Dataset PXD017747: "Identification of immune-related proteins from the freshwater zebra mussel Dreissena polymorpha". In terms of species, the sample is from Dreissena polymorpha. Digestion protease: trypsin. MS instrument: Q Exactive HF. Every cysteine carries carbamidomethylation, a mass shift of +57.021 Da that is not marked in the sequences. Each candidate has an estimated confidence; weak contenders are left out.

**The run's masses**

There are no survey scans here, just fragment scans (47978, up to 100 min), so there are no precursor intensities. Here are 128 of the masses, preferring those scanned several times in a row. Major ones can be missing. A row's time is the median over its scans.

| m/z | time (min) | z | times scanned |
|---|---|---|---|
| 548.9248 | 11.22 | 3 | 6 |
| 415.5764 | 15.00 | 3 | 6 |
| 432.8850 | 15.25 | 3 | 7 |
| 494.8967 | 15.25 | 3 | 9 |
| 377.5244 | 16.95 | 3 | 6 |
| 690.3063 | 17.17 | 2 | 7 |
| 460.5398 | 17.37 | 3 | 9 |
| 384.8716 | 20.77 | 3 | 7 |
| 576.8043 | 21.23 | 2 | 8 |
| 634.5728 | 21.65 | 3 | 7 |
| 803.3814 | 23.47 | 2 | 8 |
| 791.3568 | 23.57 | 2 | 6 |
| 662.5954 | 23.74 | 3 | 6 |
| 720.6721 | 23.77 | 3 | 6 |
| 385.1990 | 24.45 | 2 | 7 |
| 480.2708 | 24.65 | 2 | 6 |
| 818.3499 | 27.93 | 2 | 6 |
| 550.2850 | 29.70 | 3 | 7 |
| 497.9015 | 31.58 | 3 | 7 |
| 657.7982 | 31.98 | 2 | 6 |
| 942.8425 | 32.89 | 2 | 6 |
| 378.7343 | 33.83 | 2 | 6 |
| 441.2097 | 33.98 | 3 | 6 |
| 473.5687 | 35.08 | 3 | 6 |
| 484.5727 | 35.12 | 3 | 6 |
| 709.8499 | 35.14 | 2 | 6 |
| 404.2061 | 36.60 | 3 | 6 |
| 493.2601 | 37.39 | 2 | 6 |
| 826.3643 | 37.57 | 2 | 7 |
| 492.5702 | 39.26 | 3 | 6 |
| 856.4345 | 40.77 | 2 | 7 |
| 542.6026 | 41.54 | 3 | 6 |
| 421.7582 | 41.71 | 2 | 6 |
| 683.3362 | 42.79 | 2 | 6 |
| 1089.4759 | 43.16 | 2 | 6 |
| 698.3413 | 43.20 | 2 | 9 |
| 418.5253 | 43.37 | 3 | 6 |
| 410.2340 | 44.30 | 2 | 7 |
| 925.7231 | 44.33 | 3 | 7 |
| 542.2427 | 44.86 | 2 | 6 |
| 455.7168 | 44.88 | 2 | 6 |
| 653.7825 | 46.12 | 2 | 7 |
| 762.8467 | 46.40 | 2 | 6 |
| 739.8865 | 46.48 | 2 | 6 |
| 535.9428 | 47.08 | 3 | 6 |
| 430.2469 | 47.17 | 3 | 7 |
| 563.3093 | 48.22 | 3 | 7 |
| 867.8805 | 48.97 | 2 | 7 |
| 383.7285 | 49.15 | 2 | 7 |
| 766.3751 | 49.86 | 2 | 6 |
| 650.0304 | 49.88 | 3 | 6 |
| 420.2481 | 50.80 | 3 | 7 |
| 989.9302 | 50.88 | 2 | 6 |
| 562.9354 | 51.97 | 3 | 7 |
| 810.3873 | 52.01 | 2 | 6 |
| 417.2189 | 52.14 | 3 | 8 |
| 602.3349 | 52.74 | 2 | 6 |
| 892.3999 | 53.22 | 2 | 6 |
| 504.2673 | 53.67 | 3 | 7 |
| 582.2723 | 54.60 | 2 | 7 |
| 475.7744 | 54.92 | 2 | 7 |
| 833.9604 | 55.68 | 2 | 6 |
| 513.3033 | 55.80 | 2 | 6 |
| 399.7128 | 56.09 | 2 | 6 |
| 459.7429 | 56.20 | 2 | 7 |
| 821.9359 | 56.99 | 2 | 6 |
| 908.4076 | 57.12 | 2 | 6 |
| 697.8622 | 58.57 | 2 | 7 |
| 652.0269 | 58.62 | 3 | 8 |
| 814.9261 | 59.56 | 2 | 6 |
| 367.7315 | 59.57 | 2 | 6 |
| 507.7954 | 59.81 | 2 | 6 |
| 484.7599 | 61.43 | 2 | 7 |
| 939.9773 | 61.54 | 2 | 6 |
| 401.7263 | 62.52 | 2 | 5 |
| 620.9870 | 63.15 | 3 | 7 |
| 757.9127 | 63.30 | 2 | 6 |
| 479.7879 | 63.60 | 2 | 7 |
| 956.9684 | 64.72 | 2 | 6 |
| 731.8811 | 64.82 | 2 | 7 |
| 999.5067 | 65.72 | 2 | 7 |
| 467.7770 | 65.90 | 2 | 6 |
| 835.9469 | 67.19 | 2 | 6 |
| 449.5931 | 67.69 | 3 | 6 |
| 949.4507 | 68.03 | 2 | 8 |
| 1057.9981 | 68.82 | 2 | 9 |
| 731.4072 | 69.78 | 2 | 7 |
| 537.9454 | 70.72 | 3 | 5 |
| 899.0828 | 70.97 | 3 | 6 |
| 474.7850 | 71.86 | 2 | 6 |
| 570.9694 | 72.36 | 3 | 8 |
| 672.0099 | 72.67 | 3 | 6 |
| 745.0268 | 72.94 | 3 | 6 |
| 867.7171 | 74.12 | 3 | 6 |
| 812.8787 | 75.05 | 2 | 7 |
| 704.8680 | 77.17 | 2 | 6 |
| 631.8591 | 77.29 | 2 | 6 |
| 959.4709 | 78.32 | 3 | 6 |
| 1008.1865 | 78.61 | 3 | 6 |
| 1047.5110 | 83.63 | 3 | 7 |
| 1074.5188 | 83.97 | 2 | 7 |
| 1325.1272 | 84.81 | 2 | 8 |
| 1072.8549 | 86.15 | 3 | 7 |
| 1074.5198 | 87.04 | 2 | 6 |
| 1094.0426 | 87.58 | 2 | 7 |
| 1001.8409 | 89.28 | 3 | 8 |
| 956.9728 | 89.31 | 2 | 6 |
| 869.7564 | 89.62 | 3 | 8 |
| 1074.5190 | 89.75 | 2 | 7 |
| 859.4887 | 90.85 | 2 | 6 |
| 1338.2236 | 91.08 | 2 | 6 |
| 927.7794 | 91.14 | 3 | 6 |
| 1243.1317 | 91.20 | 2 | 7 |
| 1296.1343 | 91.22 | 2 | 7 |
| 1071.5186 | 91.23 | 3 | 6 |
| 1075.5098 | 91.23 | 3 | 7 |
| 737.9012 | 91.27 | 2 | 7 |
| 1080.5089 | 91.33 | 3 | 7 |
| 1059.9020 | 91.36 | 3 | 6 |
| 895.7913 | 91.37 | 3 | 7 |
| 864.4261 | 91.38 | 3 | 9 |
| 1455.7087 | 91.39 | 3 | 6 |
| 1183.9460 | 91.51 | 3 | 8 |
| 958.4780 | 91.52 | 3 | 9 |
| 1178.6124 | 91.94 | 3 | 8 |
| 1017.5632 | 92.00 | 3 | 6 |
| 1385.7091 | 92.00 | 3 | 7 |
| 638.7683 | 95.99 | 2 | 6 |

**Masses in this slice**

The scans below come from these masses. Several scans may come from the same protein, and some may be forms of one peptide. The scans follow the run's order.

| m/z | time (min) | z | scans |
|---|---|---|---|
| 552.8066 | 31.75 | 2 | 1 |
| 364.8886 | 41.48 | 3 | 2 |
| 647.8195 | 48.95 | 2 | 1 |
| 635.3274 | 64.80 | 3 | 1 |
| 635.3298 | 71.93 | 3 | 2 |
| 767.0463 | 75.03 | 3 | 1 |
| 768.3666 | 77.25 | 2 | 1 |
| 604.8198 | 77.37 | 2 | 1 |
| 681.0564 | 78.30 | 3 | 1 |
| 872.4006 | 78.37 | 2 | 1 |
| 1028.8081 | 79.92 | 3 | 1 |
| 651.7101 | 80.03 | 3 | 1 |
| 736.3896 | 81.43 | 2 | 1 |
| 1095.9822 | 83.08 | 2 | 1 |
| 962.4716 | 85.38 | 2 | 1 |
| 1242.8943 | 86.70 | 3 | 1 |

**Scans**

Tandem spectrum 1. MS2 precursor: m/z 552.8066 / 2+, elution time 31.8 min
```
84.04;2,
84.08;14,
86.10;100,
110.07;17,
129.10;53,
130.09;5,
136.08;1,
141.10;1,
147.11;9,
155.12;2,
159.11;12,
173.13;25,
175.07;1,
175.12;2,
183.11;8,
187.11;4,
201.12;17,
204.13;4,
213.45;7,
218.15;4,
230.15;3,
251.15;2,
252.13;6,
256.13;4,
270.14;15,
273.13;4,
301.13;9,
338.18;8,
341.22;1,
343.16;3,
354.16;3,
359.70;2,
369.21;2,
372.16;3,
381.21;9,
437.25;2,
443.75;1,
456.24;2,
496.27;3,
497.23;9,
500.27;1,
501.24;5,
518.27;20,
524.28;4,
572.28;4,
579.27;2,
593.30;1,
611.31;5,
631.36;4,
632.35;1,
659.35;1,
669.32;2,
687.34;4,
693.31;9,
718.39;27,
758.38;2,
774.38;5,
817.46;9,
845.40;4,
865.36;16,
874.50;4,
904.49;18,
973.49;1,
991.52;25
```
Assignment: ISSVSIHYAK
How sure: secure, 99%
From: SRCR domain-containing protein (DPMN_026700, A0A9D4LT44)
Matched peaks: 86.10 is Imm-L/I; 129.10 is y1-H2O; 718.39 is y6; 173.13 is a2; 991.52 is y9; 518.27 is y4; 904.49 is y8; 110.07 is Imm-H; 201.12 is b2; 270.14 is b3-H2O; 84.08 is Imm-K-NH3; 159.11 is int(SV-CO); 381.21 is y3; 147.11 is y1; 301.13 is int(HY); 817.46 is y7; 338.18 is int(SIH); 183.11 is b2-H2O; 501.24 is y4-NH3; 130.09 is y1-NH3; 218.15 is y2; 273.13 is int(HY-CO); 187.11 is int(SV); 631.36 is y5; 496.27 is y9 2+; 372.16 is int(HYA); 369.21 is b4-H2O; 251.15 is int(IH); 359.70 is y6 2+; 437.25 is int(VSIH); 456.24 is b5-H2O; 175.07 is int(SS); 443.75 is y8-H2O 2+; 136.08 is Imm-Y

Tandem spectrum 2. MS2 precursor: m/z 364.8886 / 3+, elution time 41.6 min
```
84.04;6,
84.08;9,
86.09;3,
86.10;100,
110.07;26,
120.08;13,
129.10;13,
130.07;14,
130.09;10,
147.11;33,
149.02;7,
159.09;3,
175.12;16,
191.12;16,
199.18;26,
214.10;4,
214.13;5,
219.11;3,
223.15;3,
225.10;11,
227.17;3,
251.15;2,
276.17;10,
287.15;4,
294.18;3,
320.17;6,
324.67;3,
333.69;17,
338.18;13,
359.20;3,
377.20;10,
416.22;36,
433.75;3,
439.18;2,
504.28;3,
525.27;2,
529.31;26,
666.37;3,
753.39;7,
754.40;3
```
Assignment: IILSHLGPSR
How sure: secure, 99%
From: Sulfotransferase domain-containing protein (DPMN_154542, A0A9D4J975)
Matched peaks: 86.10 is Imm-L/I; 416.22 is y4; 529.31 is y5; 199.18 is a2; 110.07 is Imm-H; 333.69 is y6 2+; 175.12 is y1; 338.18 is int(LSH); 225.10 is int(SH); 377.20 is y7 2+; 753.39 is y7; 320.17 is int(LSH-H2O); 359.20 is y3; 227.17 is b2; 433.75 is y8 2+; 666.37 is y6; 223.15 is int(HL-CO); 251.15 is int(HL)

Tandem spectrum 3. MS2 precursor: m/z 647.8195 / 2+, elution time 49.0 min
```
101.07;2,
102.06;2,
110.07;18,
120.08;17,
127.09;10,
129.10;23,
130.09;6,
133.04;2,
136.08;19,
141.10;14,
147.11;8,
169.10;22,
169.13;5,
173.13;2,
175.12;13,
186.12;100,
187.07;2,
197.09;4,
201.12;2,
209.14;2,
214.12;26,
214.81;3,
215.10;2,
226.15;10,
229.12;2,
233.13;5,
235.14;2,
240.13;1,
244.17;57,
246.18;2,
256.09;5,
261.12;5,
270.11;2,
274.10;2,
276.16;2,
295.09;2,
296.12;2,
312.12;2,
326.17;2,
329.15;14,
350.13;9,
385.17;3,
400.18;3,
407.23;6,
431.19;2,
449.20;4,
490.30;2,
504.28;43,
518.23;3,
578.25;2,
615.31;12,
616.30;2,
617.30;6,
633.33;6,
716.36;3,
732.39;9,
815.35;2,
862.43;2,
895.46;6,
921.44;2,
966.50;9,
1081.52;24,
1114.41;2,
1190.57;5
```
Assignment: NVDAYVEPYPK
How sure: secure, 99%
From: KY-like immunoglobulin-like domain-containing protein (DPMN_098175, A0A9D4LBM9)
Matched peaks: 186.12 is a2; 244.17 is y2; 504.28 is y4; 214.12 is b2; 1081.52 is y9; 129.10 is y1-H2O; 136.08 is Imm-Y; 329.15 is b3; 615.31 is y5-H2O; 226.15 is y2-H2O; 966.50 is y8; 732.39 is y6; 350.13 is int(DAY); 147.11 is y1; 895.46 is y7; 130.09 is y1-NH3; 407.23 is y3; 633.33 is y5; 261.12 is int(PY); 233.13 is int(PY-CO); 197.09 is b2-NH3; 449.20 is int(VDAY); 400.18 is b4; 312.12 is b3-NH3; 102.06 is Imm-E; 201.12 is int(VE-CO); 229.12 is int(VE); 187.07 is int(DA); 215.10 is int(VD)

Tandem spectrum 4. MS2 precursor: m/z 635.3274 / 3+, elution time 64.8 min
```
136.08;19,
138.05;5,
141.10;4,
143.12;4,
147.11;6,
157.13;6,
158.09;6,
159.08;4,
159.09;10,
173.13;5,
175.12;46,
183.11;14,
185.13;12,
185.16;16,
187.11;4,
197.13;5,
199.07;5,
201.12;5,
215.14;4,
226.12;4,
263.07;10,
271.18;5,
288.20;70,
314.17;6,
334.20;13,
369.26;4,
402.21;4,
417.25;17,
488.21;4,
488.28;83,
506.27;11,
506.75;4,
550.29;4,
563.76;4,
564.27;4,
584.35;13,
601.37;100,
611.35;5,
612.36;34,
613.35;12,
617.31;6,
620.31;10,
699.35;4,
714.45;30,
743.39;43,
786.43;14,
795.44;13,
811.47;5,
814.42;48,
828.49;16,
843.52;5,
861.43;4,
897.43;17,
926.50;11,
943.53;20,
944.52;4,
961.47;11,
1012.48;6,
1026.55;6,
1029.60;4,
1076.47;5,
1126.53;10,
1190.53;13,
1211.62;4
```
Assignment: VLRNEMAM[+15.9949]DNLLAEIR
How sure: secure, 99%
From: C1q domain-containing protein (DPMN_190362, A0A9D4IBW5)
Matched peaks: 601.37 is y5; 488.28 is y4; 288.20 is y2; 814.42 is b7; 175.12 is y1; 743.39 is b6; 714.45 is y6; 943.53 is y8; 417.25 is y3; 185.16 is a2; 828.49 is y7; 786.43 is a7; 584.35 is y5-NH3; 1190.53 is b10; 185.13 is int(LA); 961.47 is b8; 926.50 is y8-NH3; 263.07 is int(M[+15.9949]D); 1126.53 is b10-CH4SO; 157.13 is int(LA-CO); 1012.48 is b9-CH4SO; 314.17 is int(LAE); 1026.55 is y9-CH4SO; 158.09 is y1-NH3; 1076.47 is b9; 271.18 is y2-NH3; 811.47 is y7-NH3; 369.26 is b3

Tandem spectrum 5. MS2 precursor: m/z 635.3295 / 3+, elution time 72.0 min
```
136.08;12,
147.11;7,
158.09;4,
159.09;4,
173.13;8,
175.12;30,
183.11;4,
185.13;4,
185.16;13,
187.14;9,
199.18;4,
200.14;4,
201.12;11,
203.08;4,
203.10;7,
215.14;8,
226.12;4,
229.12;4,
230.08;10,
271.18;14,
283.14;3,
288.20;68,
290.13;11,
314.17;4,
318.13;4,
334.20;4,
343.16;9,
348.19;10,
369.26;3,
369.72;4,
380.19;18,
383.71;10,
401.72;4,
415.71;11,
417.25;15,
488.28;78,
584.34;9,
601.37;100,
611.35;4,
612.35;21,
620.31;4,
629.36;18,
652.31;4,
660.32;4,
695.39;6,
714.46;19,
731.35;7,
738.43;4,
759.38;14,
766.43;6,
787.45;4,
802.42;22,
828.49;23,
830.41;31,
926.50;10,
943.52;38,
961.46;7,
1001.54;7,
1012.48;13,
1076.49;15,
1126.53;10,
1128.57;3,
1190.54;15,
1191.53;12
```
The same precursor as scan 4, but 7 min later. A modification may sit on another residue here, which would move the fragments between the two sites. Shared peaks include that scan's y1, y2, y3, y4, y5, y6, y7 and y8.
Assignment: VLRNEM[+15.9949]AMDNLLAEIR
How sure: secure, 99%
From: C1q domain-containing protein (DPMN_190362, A0A9D4IBW5)
Matched peaks: 601.37 is y5; 488.28 is y4; 288.20 is y2; 943.52 is y8; 830.41 is b7; 175.12 is y1; 828.49 is y7; 802.42 is a7; 612.35 is b5; 714.46 is y6; 380.19 is b6 2+; 1190.54 is b10; 417.25 is y3; 1076.49 is b9; 759.38 is b6; 271.18 is y2-NH3; 185.16 is a2; 415.71 is b7 2+; 1126.53 is b10-CH4SO; 926.50 is y8-NH3; 230.08 is int(DN); 584.34 is y5-NH3; 343.16 is int(DNL); 961.46 is b8; 695.39 is b6-CH4SO; 314.17 is int(LAE); 158.09 is y1-NH3; 652.31 is b11 2+; 185.13 is int(LA); 203.08 is int(AM); 1128.57 is y10-NH3; 369.26 is b3

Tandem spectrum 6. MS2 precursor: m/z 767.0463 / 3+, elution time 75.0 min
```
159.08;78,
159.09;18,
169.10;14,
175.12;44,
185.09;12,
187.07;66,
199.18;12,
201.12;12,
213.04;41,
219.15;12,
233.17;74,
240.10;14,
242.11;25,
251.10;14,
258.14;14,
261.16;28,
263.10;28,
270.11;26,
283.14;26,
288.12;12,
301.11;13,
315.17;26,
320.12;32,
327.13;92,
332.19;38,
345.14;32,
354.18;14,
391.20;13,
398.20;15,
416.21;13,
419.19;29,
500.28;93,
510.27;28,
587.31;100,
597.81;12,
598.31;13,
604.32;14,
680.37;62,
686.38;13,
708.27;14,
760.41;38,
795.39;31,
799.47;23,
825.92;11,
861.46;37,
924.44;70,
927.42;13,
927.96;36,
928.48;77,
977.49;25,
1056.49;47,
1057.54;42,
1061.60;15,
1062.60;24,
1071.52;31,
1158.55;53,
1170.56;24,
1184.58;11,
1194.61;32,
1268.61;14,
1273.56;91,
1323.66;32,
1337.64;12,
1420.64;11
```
Assignment: DATGVGFDVIEHEELVSPANAK picked at isotope +1
How sure: secure, 99%
From: Sulfotransferase domain-containing protein (DPMN_154542, A0A9D4J975)
Matched peaks: 587.31 is y6; 500.28 is y5; 327.13 is b4-H2O; 159.08 is a2; 187.07 is b2; 1057.54 is y10; 332.19 is y3; 927.96 is y17 2+; 1194.61 is y11; 345.14 is b4; 1323.66 is y12; 320.12 is int(GFD); 419.19 is int(VGFD); 315.17 is y3-NH3; 283.14 is int(PAN); 270.11 is b3-H2O; 354.18 is int(PANA); 258.14 is int(TGV); 686.38 is y7; 598.31 is y11 2+ 13C; 597.81 is y11 2+; 201.12 is y2-NH3; 288.12 is b3; 825.92 is y15 2+

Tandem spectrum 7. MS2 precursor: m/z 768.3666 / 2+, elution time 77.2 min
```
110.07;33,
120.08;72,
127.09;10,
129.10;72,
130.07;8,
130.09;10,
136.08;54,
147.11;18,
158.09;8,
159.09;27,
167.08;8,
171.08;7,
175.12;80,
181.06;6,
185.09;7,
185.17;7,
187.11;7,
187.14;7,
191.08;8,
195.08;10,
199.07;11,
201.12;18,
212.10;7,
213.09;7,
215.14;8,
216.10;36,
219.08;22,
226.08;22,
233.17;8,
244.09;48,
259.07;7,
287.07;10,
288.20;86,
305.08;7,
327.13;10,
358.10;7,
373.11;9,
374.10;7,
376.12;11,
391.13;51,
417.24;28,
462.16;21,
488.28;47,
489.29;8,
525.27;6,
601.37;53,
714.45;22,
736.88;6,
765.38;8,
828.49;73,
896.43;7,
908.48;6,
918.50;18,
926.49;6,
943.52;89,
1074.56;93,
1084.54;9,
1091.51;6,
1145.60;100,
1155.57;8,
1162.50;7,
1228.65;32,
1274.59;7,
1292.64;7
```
Against scan 4, the neutral mass is about 368.24 Da lighter. The peaks in common include scan 4's y1, y2, y3, y4, y5, y6, y7 and y8.
Assignment: NEM[+15.9949]AMDNLLAEIR
How sure: secure, 99%
From: C1q domain-containing protein (DPMN_190362, A0A9D4IBW5)
Matched peaks: 1145.60 is y10; 1074.56 is y9; 943.52 is y8; 288.20 is y2; 175.12 is y1; 828.49 is y7; 601.37 is y5; 391.13 is b3; 244.09 is b2; 488.28 is y4; 216.10 is a2; 417.24 is y3; 226.08 is b2-H2O; 714.45 is y6; 219.08 is int(M[+15.9949]A); 462.16 is b4; 327.13 is b3-CH4SO; 373.11 is b3-H2O; 191.08 is int(M[+15.9949]A-CO); 158.09 is y1-NH3; 1292.64 is y11; 374.10 is b3-NH3; 926.49 is y8-NH3

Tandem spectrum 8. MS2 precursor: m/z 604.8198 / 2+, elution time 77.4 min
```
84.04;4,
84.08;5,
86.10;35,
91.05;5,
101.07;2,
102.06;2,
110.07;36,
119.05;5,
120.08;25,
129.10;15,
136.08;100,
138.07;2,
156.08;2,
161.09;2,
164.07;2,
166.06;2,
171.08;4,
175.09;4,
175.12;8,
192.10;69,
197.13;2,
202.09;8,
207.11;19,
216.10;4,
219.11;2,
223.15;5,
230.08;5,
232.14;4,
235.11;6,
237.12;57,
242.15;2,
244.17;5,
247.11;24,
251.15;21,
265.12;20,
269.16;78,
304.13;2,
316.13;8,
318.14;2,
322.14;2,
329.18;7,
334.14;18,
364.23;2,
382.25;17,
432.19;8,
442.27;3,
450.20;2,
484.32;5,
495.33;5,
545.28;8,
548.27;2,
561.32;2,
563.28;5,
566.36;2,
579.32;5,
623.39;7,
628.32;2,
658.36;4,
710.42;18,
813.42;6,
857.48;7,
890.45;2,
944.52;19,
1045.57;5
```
Assignment: YTSFSGALIHL
How sure: secure, 99%
From: C1q domain-containing protein (DPMN_190362, A0A9D4IBW5)
Matched peaks: 136.08 is Imm-Y; 269.16 is y2; 237.12 is a2; 110.07 is Imm-H; 86.10 is Imm-L/I; 120.08 is Imm-F; 247.11 is b2-H2O; 251.15 is y2-H2O; 265.12 is b2; 207.11 is int(SF-CO); 944.52 is y9; 334.14 is b3-H2O; 710.42 is y7; 382.25 is y3; 623.39 is y6; 329.18 is int(SGAL); 857.48 is y8; 235.11 is int(SF); 495.33 is y4; 1045.57 is y10; 216.10 is int(SGA); 304.13 is int(SFS-H2O); 322.14 is int(SFS); 242.15 is int(GAL); 364.23 is y3-H2O; 566.36 is y5

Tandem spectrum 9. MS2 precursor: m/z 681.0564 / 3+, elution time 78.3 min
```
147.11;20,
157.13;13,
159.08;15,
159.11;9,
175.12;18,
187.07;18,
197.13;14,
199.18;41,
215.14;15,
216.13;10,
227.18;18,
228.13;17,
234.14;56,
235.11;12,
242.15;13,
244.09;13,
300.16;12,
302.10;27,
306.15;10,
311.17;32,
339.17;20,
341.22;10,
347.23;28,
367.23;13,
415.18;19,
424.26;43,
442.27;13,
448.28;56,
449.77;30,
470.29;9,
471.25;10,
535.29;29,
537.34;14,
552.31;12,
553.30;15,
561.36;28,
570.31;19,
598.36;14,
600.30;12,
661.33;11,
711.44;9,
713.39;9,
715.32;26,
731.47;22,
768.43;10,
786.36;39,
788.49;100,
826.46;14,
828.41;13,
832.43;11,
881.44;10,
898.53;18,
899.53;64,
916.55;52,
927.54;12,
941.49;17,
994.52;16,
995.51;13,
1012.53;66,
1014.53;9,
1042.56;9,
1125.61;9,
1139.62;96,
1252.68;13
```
Assignment: ILKDQLDDAIQGGLLTISK
How sure: secure, 99%
From: a variant or close relative of C1q domain-containing protein (DPMN_190362, A0A9D4IBW5)
Matched peaks: 788.49 is y8; 1012.53 is b9; 899.53 is y9-NH3; 448.28 is y4; 234.14 is y2; 916.55 is y9; 199.18 is a2; 449.77 is y9-H2O 2+; 561.36 is y5; 347.23 is y3; 302.10 is int(DDA); 731.47 is y7; 147.11 is y1; 415.18 is int(LDDA); 187.07 is int(DA); 227.18 is b2; 898.53 is y9-H2O; 941.49 is b8; 228.13 is int(GGL); 994.52 is b9-H2O; 215.14 is int(LT); 159.08 is int(DA-CO); 197.13 is int(LT-H2O); 826.46 is b7; 598.36 is b5; 242.15 is int(QL); 995.51 is b9-NH3; 244.09 is int(DQ); 300.16 is int(DAI); 216.13 is y2-H2O; 471.25 is b8 2+; 341.22 is int(GGLL); 470.29 is b4; 1125.61 is b10; 711.44 is b6

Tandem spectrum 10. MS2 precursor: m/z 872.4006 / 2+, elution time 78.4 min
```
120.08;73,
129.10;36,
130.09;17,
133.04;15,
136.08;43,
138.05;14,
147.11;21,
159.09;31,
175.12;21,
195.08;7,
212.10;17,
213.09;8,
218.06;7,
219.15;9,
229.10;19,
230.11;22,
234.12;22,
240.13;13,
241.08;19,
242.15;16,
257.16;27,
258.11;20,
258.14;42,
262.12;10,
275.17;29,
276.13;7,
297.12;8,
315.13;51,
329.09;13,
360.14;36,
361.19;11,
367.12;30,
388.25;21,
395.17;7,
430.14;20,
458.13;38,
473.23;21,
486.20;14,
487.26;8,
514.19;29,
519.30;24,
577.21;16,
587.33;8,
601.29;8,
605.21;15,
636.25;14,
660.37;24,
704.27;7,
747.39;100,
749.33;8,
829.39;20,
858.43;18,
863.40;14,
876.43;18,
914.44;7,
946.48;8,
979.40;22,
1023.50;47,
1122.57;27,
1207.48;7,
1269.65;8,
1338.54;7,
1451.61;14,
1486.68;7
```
Assignment: QEGCFVFEPMMIQK
How sure: secure, 99%
From: KY-like immunoglobulin-like domain-containing protein (DPMN_098175, A0A9D4LBM9)
Matched peaks: 747.39 is y6; 120.08 is Imm-F; 315.13 is b3; 1023.50 is y8; 258.14 is y2-NH3; 458.13 is b4-NH3; 360.14 is int(PMM); 129.10 is y1-H2O; 275.17 is y2; 257.16 is y2-H2O; 1122.57 is y9; 519.30 is y4; 979.40 is b8-H2O; 230.11 is a2; 388.25 is y3; 473.23 is int(PMMI); 147.11 is y1; 258.11 is b2; 241.08 is b2-NH3; 229.10 is int(PM); 876.43 is y7; 130.09 is y1-NH3; 242.15 is int(IQ); 133.04 is Imm-C(cam); 605.21 is b5-NH3; 1451.61 is b12-H2O; 297.12 is b3-H2O; 601.29 is int(PMMIQ); 704.27 is b6-NH3; 218.06 is int(GC); 1207.48 is b10-H2O; 1486.68 is y12; 1338.54 is b11-H2O

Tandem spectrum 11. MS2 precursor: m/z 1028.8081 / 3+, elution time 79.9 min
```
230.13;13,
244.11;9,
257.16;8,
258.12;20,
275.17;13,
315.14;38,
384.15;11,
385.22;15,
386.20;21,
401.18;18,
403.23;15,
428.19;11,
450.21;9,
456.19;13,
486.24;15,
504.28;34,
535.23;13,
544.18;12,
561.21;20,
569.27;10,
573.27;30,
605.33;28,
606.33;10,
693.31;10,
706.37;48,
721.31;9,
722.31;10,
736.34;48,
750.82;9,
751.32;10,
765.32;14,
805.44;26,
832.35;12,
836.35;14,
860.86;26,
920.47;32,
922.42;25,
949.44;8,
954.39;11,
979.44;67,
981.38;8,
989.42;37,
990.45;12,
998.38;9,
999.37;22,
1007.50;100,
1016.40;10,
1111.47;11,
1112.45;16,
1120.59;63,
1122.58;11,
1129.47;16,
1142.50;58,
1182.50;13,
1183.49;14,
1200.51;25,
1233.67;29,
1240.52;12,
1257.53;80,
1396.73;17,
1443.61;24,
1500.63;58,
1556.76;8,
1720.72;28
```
Assignment: QNTGCPDGWLAGPSSCYLLSDVTTTQQK
How sure: secure, 99%
From: SRCR domain-containing protein (DPMN_026700, A0A9D4LT44)
Matched peaks: 1007.50 is y9; 1257.53 is b12; 1120.59 is y10; 706.37 is y6; 504.28 is y4; 920.47 is y8; 1233.67 is y11; 605.33 is y5; 805.44 is y7; 1200.51 is b11; 999.37 is b9-NH3; 386.20 is y3-NH3; 561.21 is b5; 401.18 is b4; 1396.73 is y12; 1112.45 is b10-NH3; 1129.47 is b10; 385.22 is y3-H2O; 403.23 is y3; 1183.49 is b11-NH3; 1182.50 is b11-H2O; 456.19 is int(PDGW); 275.17 is y2; 1240.52 is b12-NH3; 544.18 is b5-NH3; 1111.47 is b10-H2O; 384.15 is b4-NH3; 1016.40 is b9; 569.27 is int(PDGWL); 998.38 is b9-H2O; 244.11 is int(GW); 1556.76 is y13; 257.16 is y2-H2O

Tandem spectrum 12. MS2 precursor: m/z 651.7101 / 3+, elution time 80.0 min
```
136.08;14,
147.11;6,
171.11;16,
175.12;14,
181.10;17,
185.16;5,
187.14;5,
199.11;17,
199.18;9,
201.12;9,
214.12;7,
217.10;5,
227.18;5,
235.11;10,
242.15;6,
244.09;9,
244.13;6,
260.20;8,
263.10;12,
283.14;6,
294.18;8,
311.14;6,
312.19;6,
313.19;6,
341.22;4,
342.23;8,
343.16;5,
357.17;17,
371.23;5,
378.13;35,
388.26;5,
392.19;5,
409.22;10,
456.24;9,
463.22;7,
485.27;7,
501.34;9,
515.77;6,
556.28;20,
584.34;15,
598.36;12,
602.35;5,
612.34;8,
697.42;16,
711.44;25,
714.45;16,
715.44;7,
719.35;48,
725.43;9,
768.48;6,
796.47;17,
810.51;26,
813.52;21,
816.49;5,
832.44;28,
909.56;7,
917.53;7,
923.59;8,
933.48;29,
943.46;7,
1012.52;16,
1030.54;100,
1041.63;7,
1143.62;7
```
Assignment: ILKDQLVIPTIYFYAR
How sure: uncertain, 50%
Not ruled out: IIKDQLVIPTIYFYAR, uncertain, 50%
Mass alone cannot separate the I and L versions.
From: C1q domain-containing protein (DPMN_190362, A0A9D4IBW5)
Matched peaks, assuming the first: 1030.54 is y8; 719.35 is y5; 933.48 is y7; 832.44 is y6; 810.51 is b7; 711.44 is b6; 556.28 is y4; 181.10 is int(PT-H2O); 199.11 is int(PT); 357.17 is int(DQL); 171.11 is int(PT-CO); 1012.52 is y8-H2O; 136.08 is Imm-Y; 175.12 is y1; 598.36 is b5; 235.11 is int(YA); 409.22 is y3; 244.09 is int(DQ); 456.24 is int(DQLV); 199.18 is a2; 294.18 is int(IPT-H2O); 923.59 is b8; 485.27 is int(LKDQ); 1143.62 is y9; 515.77 is y8 2+; 311.14 is int(YF); 244.13 is int(KD); 283.14 is int(YF-CO); 312.19 is int(IPT); 242.15 is int(QL); 227.18 is b2; 392.19 is y3-NH3; 341.22 is int(QLV)

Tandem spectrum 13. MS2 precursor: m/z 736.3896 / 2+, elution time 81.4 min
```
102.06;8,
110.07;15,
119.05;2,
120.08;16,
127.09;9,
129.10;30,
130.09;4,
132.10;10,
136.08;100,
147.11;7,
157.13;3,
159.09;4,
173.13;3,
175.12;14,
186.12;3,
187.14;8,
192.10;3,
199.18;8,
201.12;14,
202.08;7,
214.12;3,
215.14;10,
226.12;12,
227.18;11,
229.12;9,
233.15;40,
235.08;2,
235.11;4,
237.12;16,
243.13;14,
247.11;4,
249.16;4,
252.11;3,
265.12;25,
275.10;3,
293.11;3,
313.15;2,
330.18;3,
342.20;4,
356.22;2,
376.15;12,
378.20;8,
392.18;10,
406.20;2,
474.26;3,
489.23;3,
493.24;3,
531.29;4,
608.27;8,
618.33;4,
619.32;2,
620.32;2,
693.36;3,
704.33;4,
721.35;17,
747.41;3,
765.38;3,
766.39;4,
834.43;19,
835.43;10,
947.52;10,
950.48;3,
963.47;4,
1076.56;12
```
Assignment: SNKYDILLEYTL
How sure: secure, 99%
From: KY-like immunoglobulin-like domain-containing protein (DPMN_098175, A0A9D4LBM9)
Matched peaks: 136.08 is Imm-Y; 233.15 is y2; 265.12 is int(YT); 834.43 is b7; 721.35 is b6; 237.12 is int(YT-CO); 201.12 is int(DI-CO); 243.13 is int(LE); 1076.56 is b9; 227.18 is int(IL); 215.14 is y2-H2O; 132.10 is y1; 392.18 is int(YDI); 947.52 is b8; 229.12 is int(DI); 608.27 is b5; 199.18 is int(IL-CO); 378.20 is y3-H2O; 102.06 is Imm-E; 202.08 is b2; 342.20 is int(DIL); 704.33 is b6-NH3; 247.11 is int(YT-H2O); 293.11 is int(EY); 330.18 is b3; 493.24 is b4; 693.36 is a6; 474.26 is b8 2+; 275.10 is int(EY-H2O); 313.15 is b3-NH3; 620.32 is b10 2+; 356.22 is int(LLE)

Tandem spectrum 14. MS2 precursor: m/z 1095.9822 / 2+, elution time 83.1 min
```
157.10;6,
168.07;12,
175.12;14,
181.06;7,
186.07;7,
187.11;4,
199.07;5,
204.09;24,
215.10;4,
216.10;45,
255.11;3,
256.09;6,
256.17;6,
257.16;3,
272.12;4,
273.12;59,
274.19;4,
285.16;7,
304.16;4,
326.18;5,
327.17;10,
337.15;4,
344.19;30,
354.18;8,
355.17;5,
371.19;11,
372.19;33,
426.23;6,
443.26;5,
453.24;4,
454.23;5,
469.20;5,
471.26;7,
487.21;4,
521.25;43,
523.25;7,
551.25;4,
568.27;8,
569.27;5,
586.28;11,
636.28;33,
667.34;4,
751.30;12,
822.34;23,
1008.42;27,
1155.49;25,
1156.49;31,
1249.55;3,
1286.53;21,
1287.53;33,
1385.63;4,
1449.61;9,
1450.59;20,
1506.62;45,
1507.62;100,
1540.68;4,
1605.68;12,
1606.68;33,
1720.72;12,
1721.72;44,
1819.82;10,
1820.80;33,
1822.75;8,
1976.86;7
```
Assignment: SQGVVDVGYMFWADDSCVR
How sure: secure, 99%
From: SRCR domain-containing protein (DPMN_026700, A0A9D4LT44)
Matched peaks: 273.12 is b3; 216.10 is b2; 1506.62 is y12; 521.25 is y4; 372.19 is b4; 636.28 is y5; 1287.53 is y10 13C; 1156.49 is y9 13C; 344.19 is a4; 1008.42 is y8; 1155.49 is y9; 822.34 is y7; 1286.53 is y10; 175.12 is y1; 1720.72 is y14; 751.30 is y6; 1605.68 is y13; 371.19 is int(GVVD); 586.28 is b6; 1449.61 is y11; 568.27 is b6-H2O; 354.18 is b4-H2O; 285.16 is int(QGV); 256.09 is b3-NH3; 256.17 is int(GVV); 157.10 is int(GV); 454.23 is b5-NH3; 355.17 is b4-NH3; 199.07 is b2-NH3; 215.10 is int(VD); 274.19 is y2; 187.11 is int(VD-CO); 667.34 is b7-H2O; 272.12 is int(DVG); 453.24 is b5-H2O; 255.11 is b3-H2O; 257.16 is y2-NH3

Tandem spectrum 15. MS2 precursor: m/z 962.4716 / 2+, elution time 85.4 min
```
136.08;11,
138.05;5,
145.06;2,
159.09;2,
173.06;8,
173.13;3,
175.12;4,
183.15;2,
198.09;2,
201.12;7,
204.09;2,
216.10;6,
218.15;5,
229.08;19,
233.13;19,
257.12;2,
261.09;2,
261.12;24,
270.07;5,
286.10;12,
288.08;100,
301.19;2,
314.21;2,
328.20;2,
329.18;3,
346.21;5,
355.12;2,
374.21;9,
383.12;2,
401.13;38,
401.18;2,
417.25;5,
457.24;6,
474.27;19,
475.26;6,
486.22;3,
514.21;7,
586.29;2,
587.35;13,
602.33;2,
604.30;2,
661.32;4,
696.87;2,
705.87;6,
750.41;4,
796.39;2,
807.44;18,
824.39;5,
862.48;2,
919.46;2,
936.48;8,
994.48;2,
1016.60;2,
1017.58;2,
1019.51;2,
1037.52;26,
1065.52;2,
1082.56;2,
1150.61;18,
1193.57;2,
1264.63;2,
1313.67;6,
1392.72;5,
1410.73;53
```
Assignment: [+42.0106]-ADGDIPYLTEGYLGAQAK
How sure: secure, 99%
From: KY-like immunoglobulin-like domain-containing protein (DPMN_098175, A0A9D4LBM9)
Matched peaks: 288.08 is int(DGD); 1410.73 is y13; 401.13 is b4; 1037.52 is y10; 261.12 is int(PY); 474.27 is y5; 229.08 is b2; 233.13 is int(PY-CO); 807.44 is y8; 1150.61 is y11; 587.35 is y6; 286.10 is b3; 136.08 is Imm-Y; 374.21 is int(IPY); 936.48 is y9; 173.06 is int(DG); 201.12 is y2-NH3; 514.21 is b5; 705.87 is y13 2+; 1313.67 is y12; 457.24 is y5-NH3; 218.15 is y2; 346.21 is y3; 1392.72 is y13-H2O; 417.25 is y4; 750.41 is y7; 661.32 is int(PYLTEG); 329.18 is y3-NH3; 486.22 is a5; 919.46 is y9-NH3; 604.30 is int(PYLTE); 145.06 is int(DG-CO); 696.87 is y13-H2O 2+; 257.12 is int(GAQ); 1019.51 is y10-H2O; 328.20 is y3-H2O; 383.12 is b4-H2O

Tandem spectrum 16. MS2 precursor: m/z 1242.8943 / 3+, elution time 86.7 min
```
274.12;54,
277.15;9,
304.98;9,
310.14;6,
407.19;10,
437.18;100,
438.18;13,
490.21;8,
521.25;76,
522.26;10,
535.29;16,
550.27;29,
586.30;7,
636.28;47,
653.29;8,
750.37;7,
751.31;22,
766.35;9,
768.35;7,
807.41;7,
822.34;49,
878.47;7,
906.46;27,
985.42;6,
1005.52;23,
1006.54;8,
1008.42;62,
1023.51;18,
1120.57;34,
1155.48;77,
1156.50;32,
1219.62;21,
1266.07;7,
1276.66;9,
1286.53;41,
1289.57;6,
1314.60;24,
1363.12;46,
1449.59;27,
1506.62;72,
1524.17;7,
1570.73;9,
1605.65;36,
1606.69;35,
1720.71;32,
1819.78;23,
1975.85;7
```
Relative to scan 14, the neutral mass is about 1535.71 Da heavier. The peaks in common include that scan's y6, y7, y8, y9, y10, y11, y12 and y14.
Assignment: CLYLMSSFPPPDKSQGVVDVGYMFWADDSCVR
How sure: secure, 99%
From: SRCR domain-containing protein (DPMN_026700, A0A9D4LT44)
Matched peaks: 437.18 is b3; 1155.48 is y9; 521.25 is y4; 1506.62 is y12; 1008.42 is y8; 274.12 is b2; 822.34 is y7; 636.28 is y5; 1363.12 is y24 2+; 1286.53 is y10; 1720.71 is y14; 550.27 is b4; 1449.59 is y11; 1314.60 is y23 2+; 1819.78 is y15; 751.31 is y6; 535.29 is int(PPPDK); 407.19 is int(PPPD); 277.15 is int(LY); 1975.85 is y17; 1266.07 is y22 2+; 768.35 is b6; 310.14 is int(PPD)

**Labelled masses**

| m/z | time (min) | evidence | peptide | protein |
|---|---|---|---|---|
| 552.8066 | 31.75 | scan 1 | ISSVSIHYAK | SRCR domain-containing protein (A0A9D4LT44) |
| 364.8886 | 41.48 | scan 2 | IILSHLGPSR | Sulfotransferase domain-containing protein (A0A9D4J975) |
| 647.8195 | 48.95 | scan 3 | NVDAYVEPYPK | KY-like immunoglobulin-like domain-containing protein (A0A9D4LBM9) |
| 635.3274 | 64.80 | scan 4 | VLRNEMAM[+15.9949]DNLLAEIR | C1q domain-containing protein (A0A9D4IBW5) |
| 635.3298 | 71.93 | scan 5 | VLRNEM[+15.9949]AMDNLLAEIR | C1q domain-containing protein (A0A9D4IBW5) |
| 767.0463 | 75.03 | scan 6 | DATGVGFDVIEHEELVSPANAK picked at isotope +1 | Sulfotransferase domain-containing protein (A0A9D4J975) |
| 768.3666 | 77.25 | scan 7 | NEM[+15.9949]AMDNLLAEIR | C1q domain-containing protein (A0A9D4IBW5) |
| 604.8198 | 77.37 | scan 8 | YTSFSGALIHL | C1q domain-containing protein (A0A9D4IBW5) |
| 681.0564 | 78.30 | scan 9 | ILKDQLDDAIQGGLLTISK | a variant or close relative of C1q domain-containing protein (A0A9D4IBW5) |
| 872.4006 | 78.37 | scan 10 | QEGCFVFEPMMIQK | KY-like immunoglobulin-like domain-containing protein (A0A9D4LBM9) |
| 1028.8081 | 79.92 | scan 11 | QNTGCPDGWLAGPSSCYLLSDVTTTQQK | SRCR domain-containing protein (A0A9D4LT44) |
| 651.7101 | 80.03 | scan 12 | ILKDQLVIPTIYFYAR (I or L uncertain) | C1q domain-containing protein (A0A9D4IBW5) |
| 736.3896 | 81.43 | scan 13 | SNKYDILLEYTL | KY-like immunoglobulin-like domain-containing protein (A0A9D4LBM9) |
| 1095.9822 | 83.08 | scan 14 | SQGVVDVGYMFWADDSCVR | SRCR domain-containing protein (A0A9D4LT44) |
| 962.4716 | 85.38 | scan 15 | [+42.0106]-ADGDIPYLTEGYLGAQAK | KY-like immunoglobulin-like domain-containing protein (A0A9D4LBM9) |
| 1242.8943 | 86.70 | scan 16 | CLYLMSSFPPPDKSQGVVDVGYMFWADDSCVR | SRCR domain-containing protein (A0A9D4LT44) |

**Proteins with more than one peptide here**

- Scans 1, 11, 14 and 16: 4 peptides of SRCR domain-containing protein (DPMN_026700, A0A9D4LT44). These scans cover residues 149-176, 265-274 and 296-327 of its 371 residues.
- Scans 2 and 6: 2 peptides of Sulfotransferase domain-containing protein (DPMN_154542, A0A9D4J975). These scans cover residues 10-31 and 105-114 of its 286 residues.
- Scans 3, 10, 13 and 15: 4 peptides of KY-like immunoglobulin-like domain-containing protein (DPMN_098175, A0A9D4LBM9). These scans cover residues 2-19, 120-130, 137-150 and 212-223 of its 223 residues.
- Scans 4, 5, 7, 8, 9 and 12: 5 peptides of C1q domain-containing protein (DPMN_190362, A0A9D4IBW5) or of its close relatives.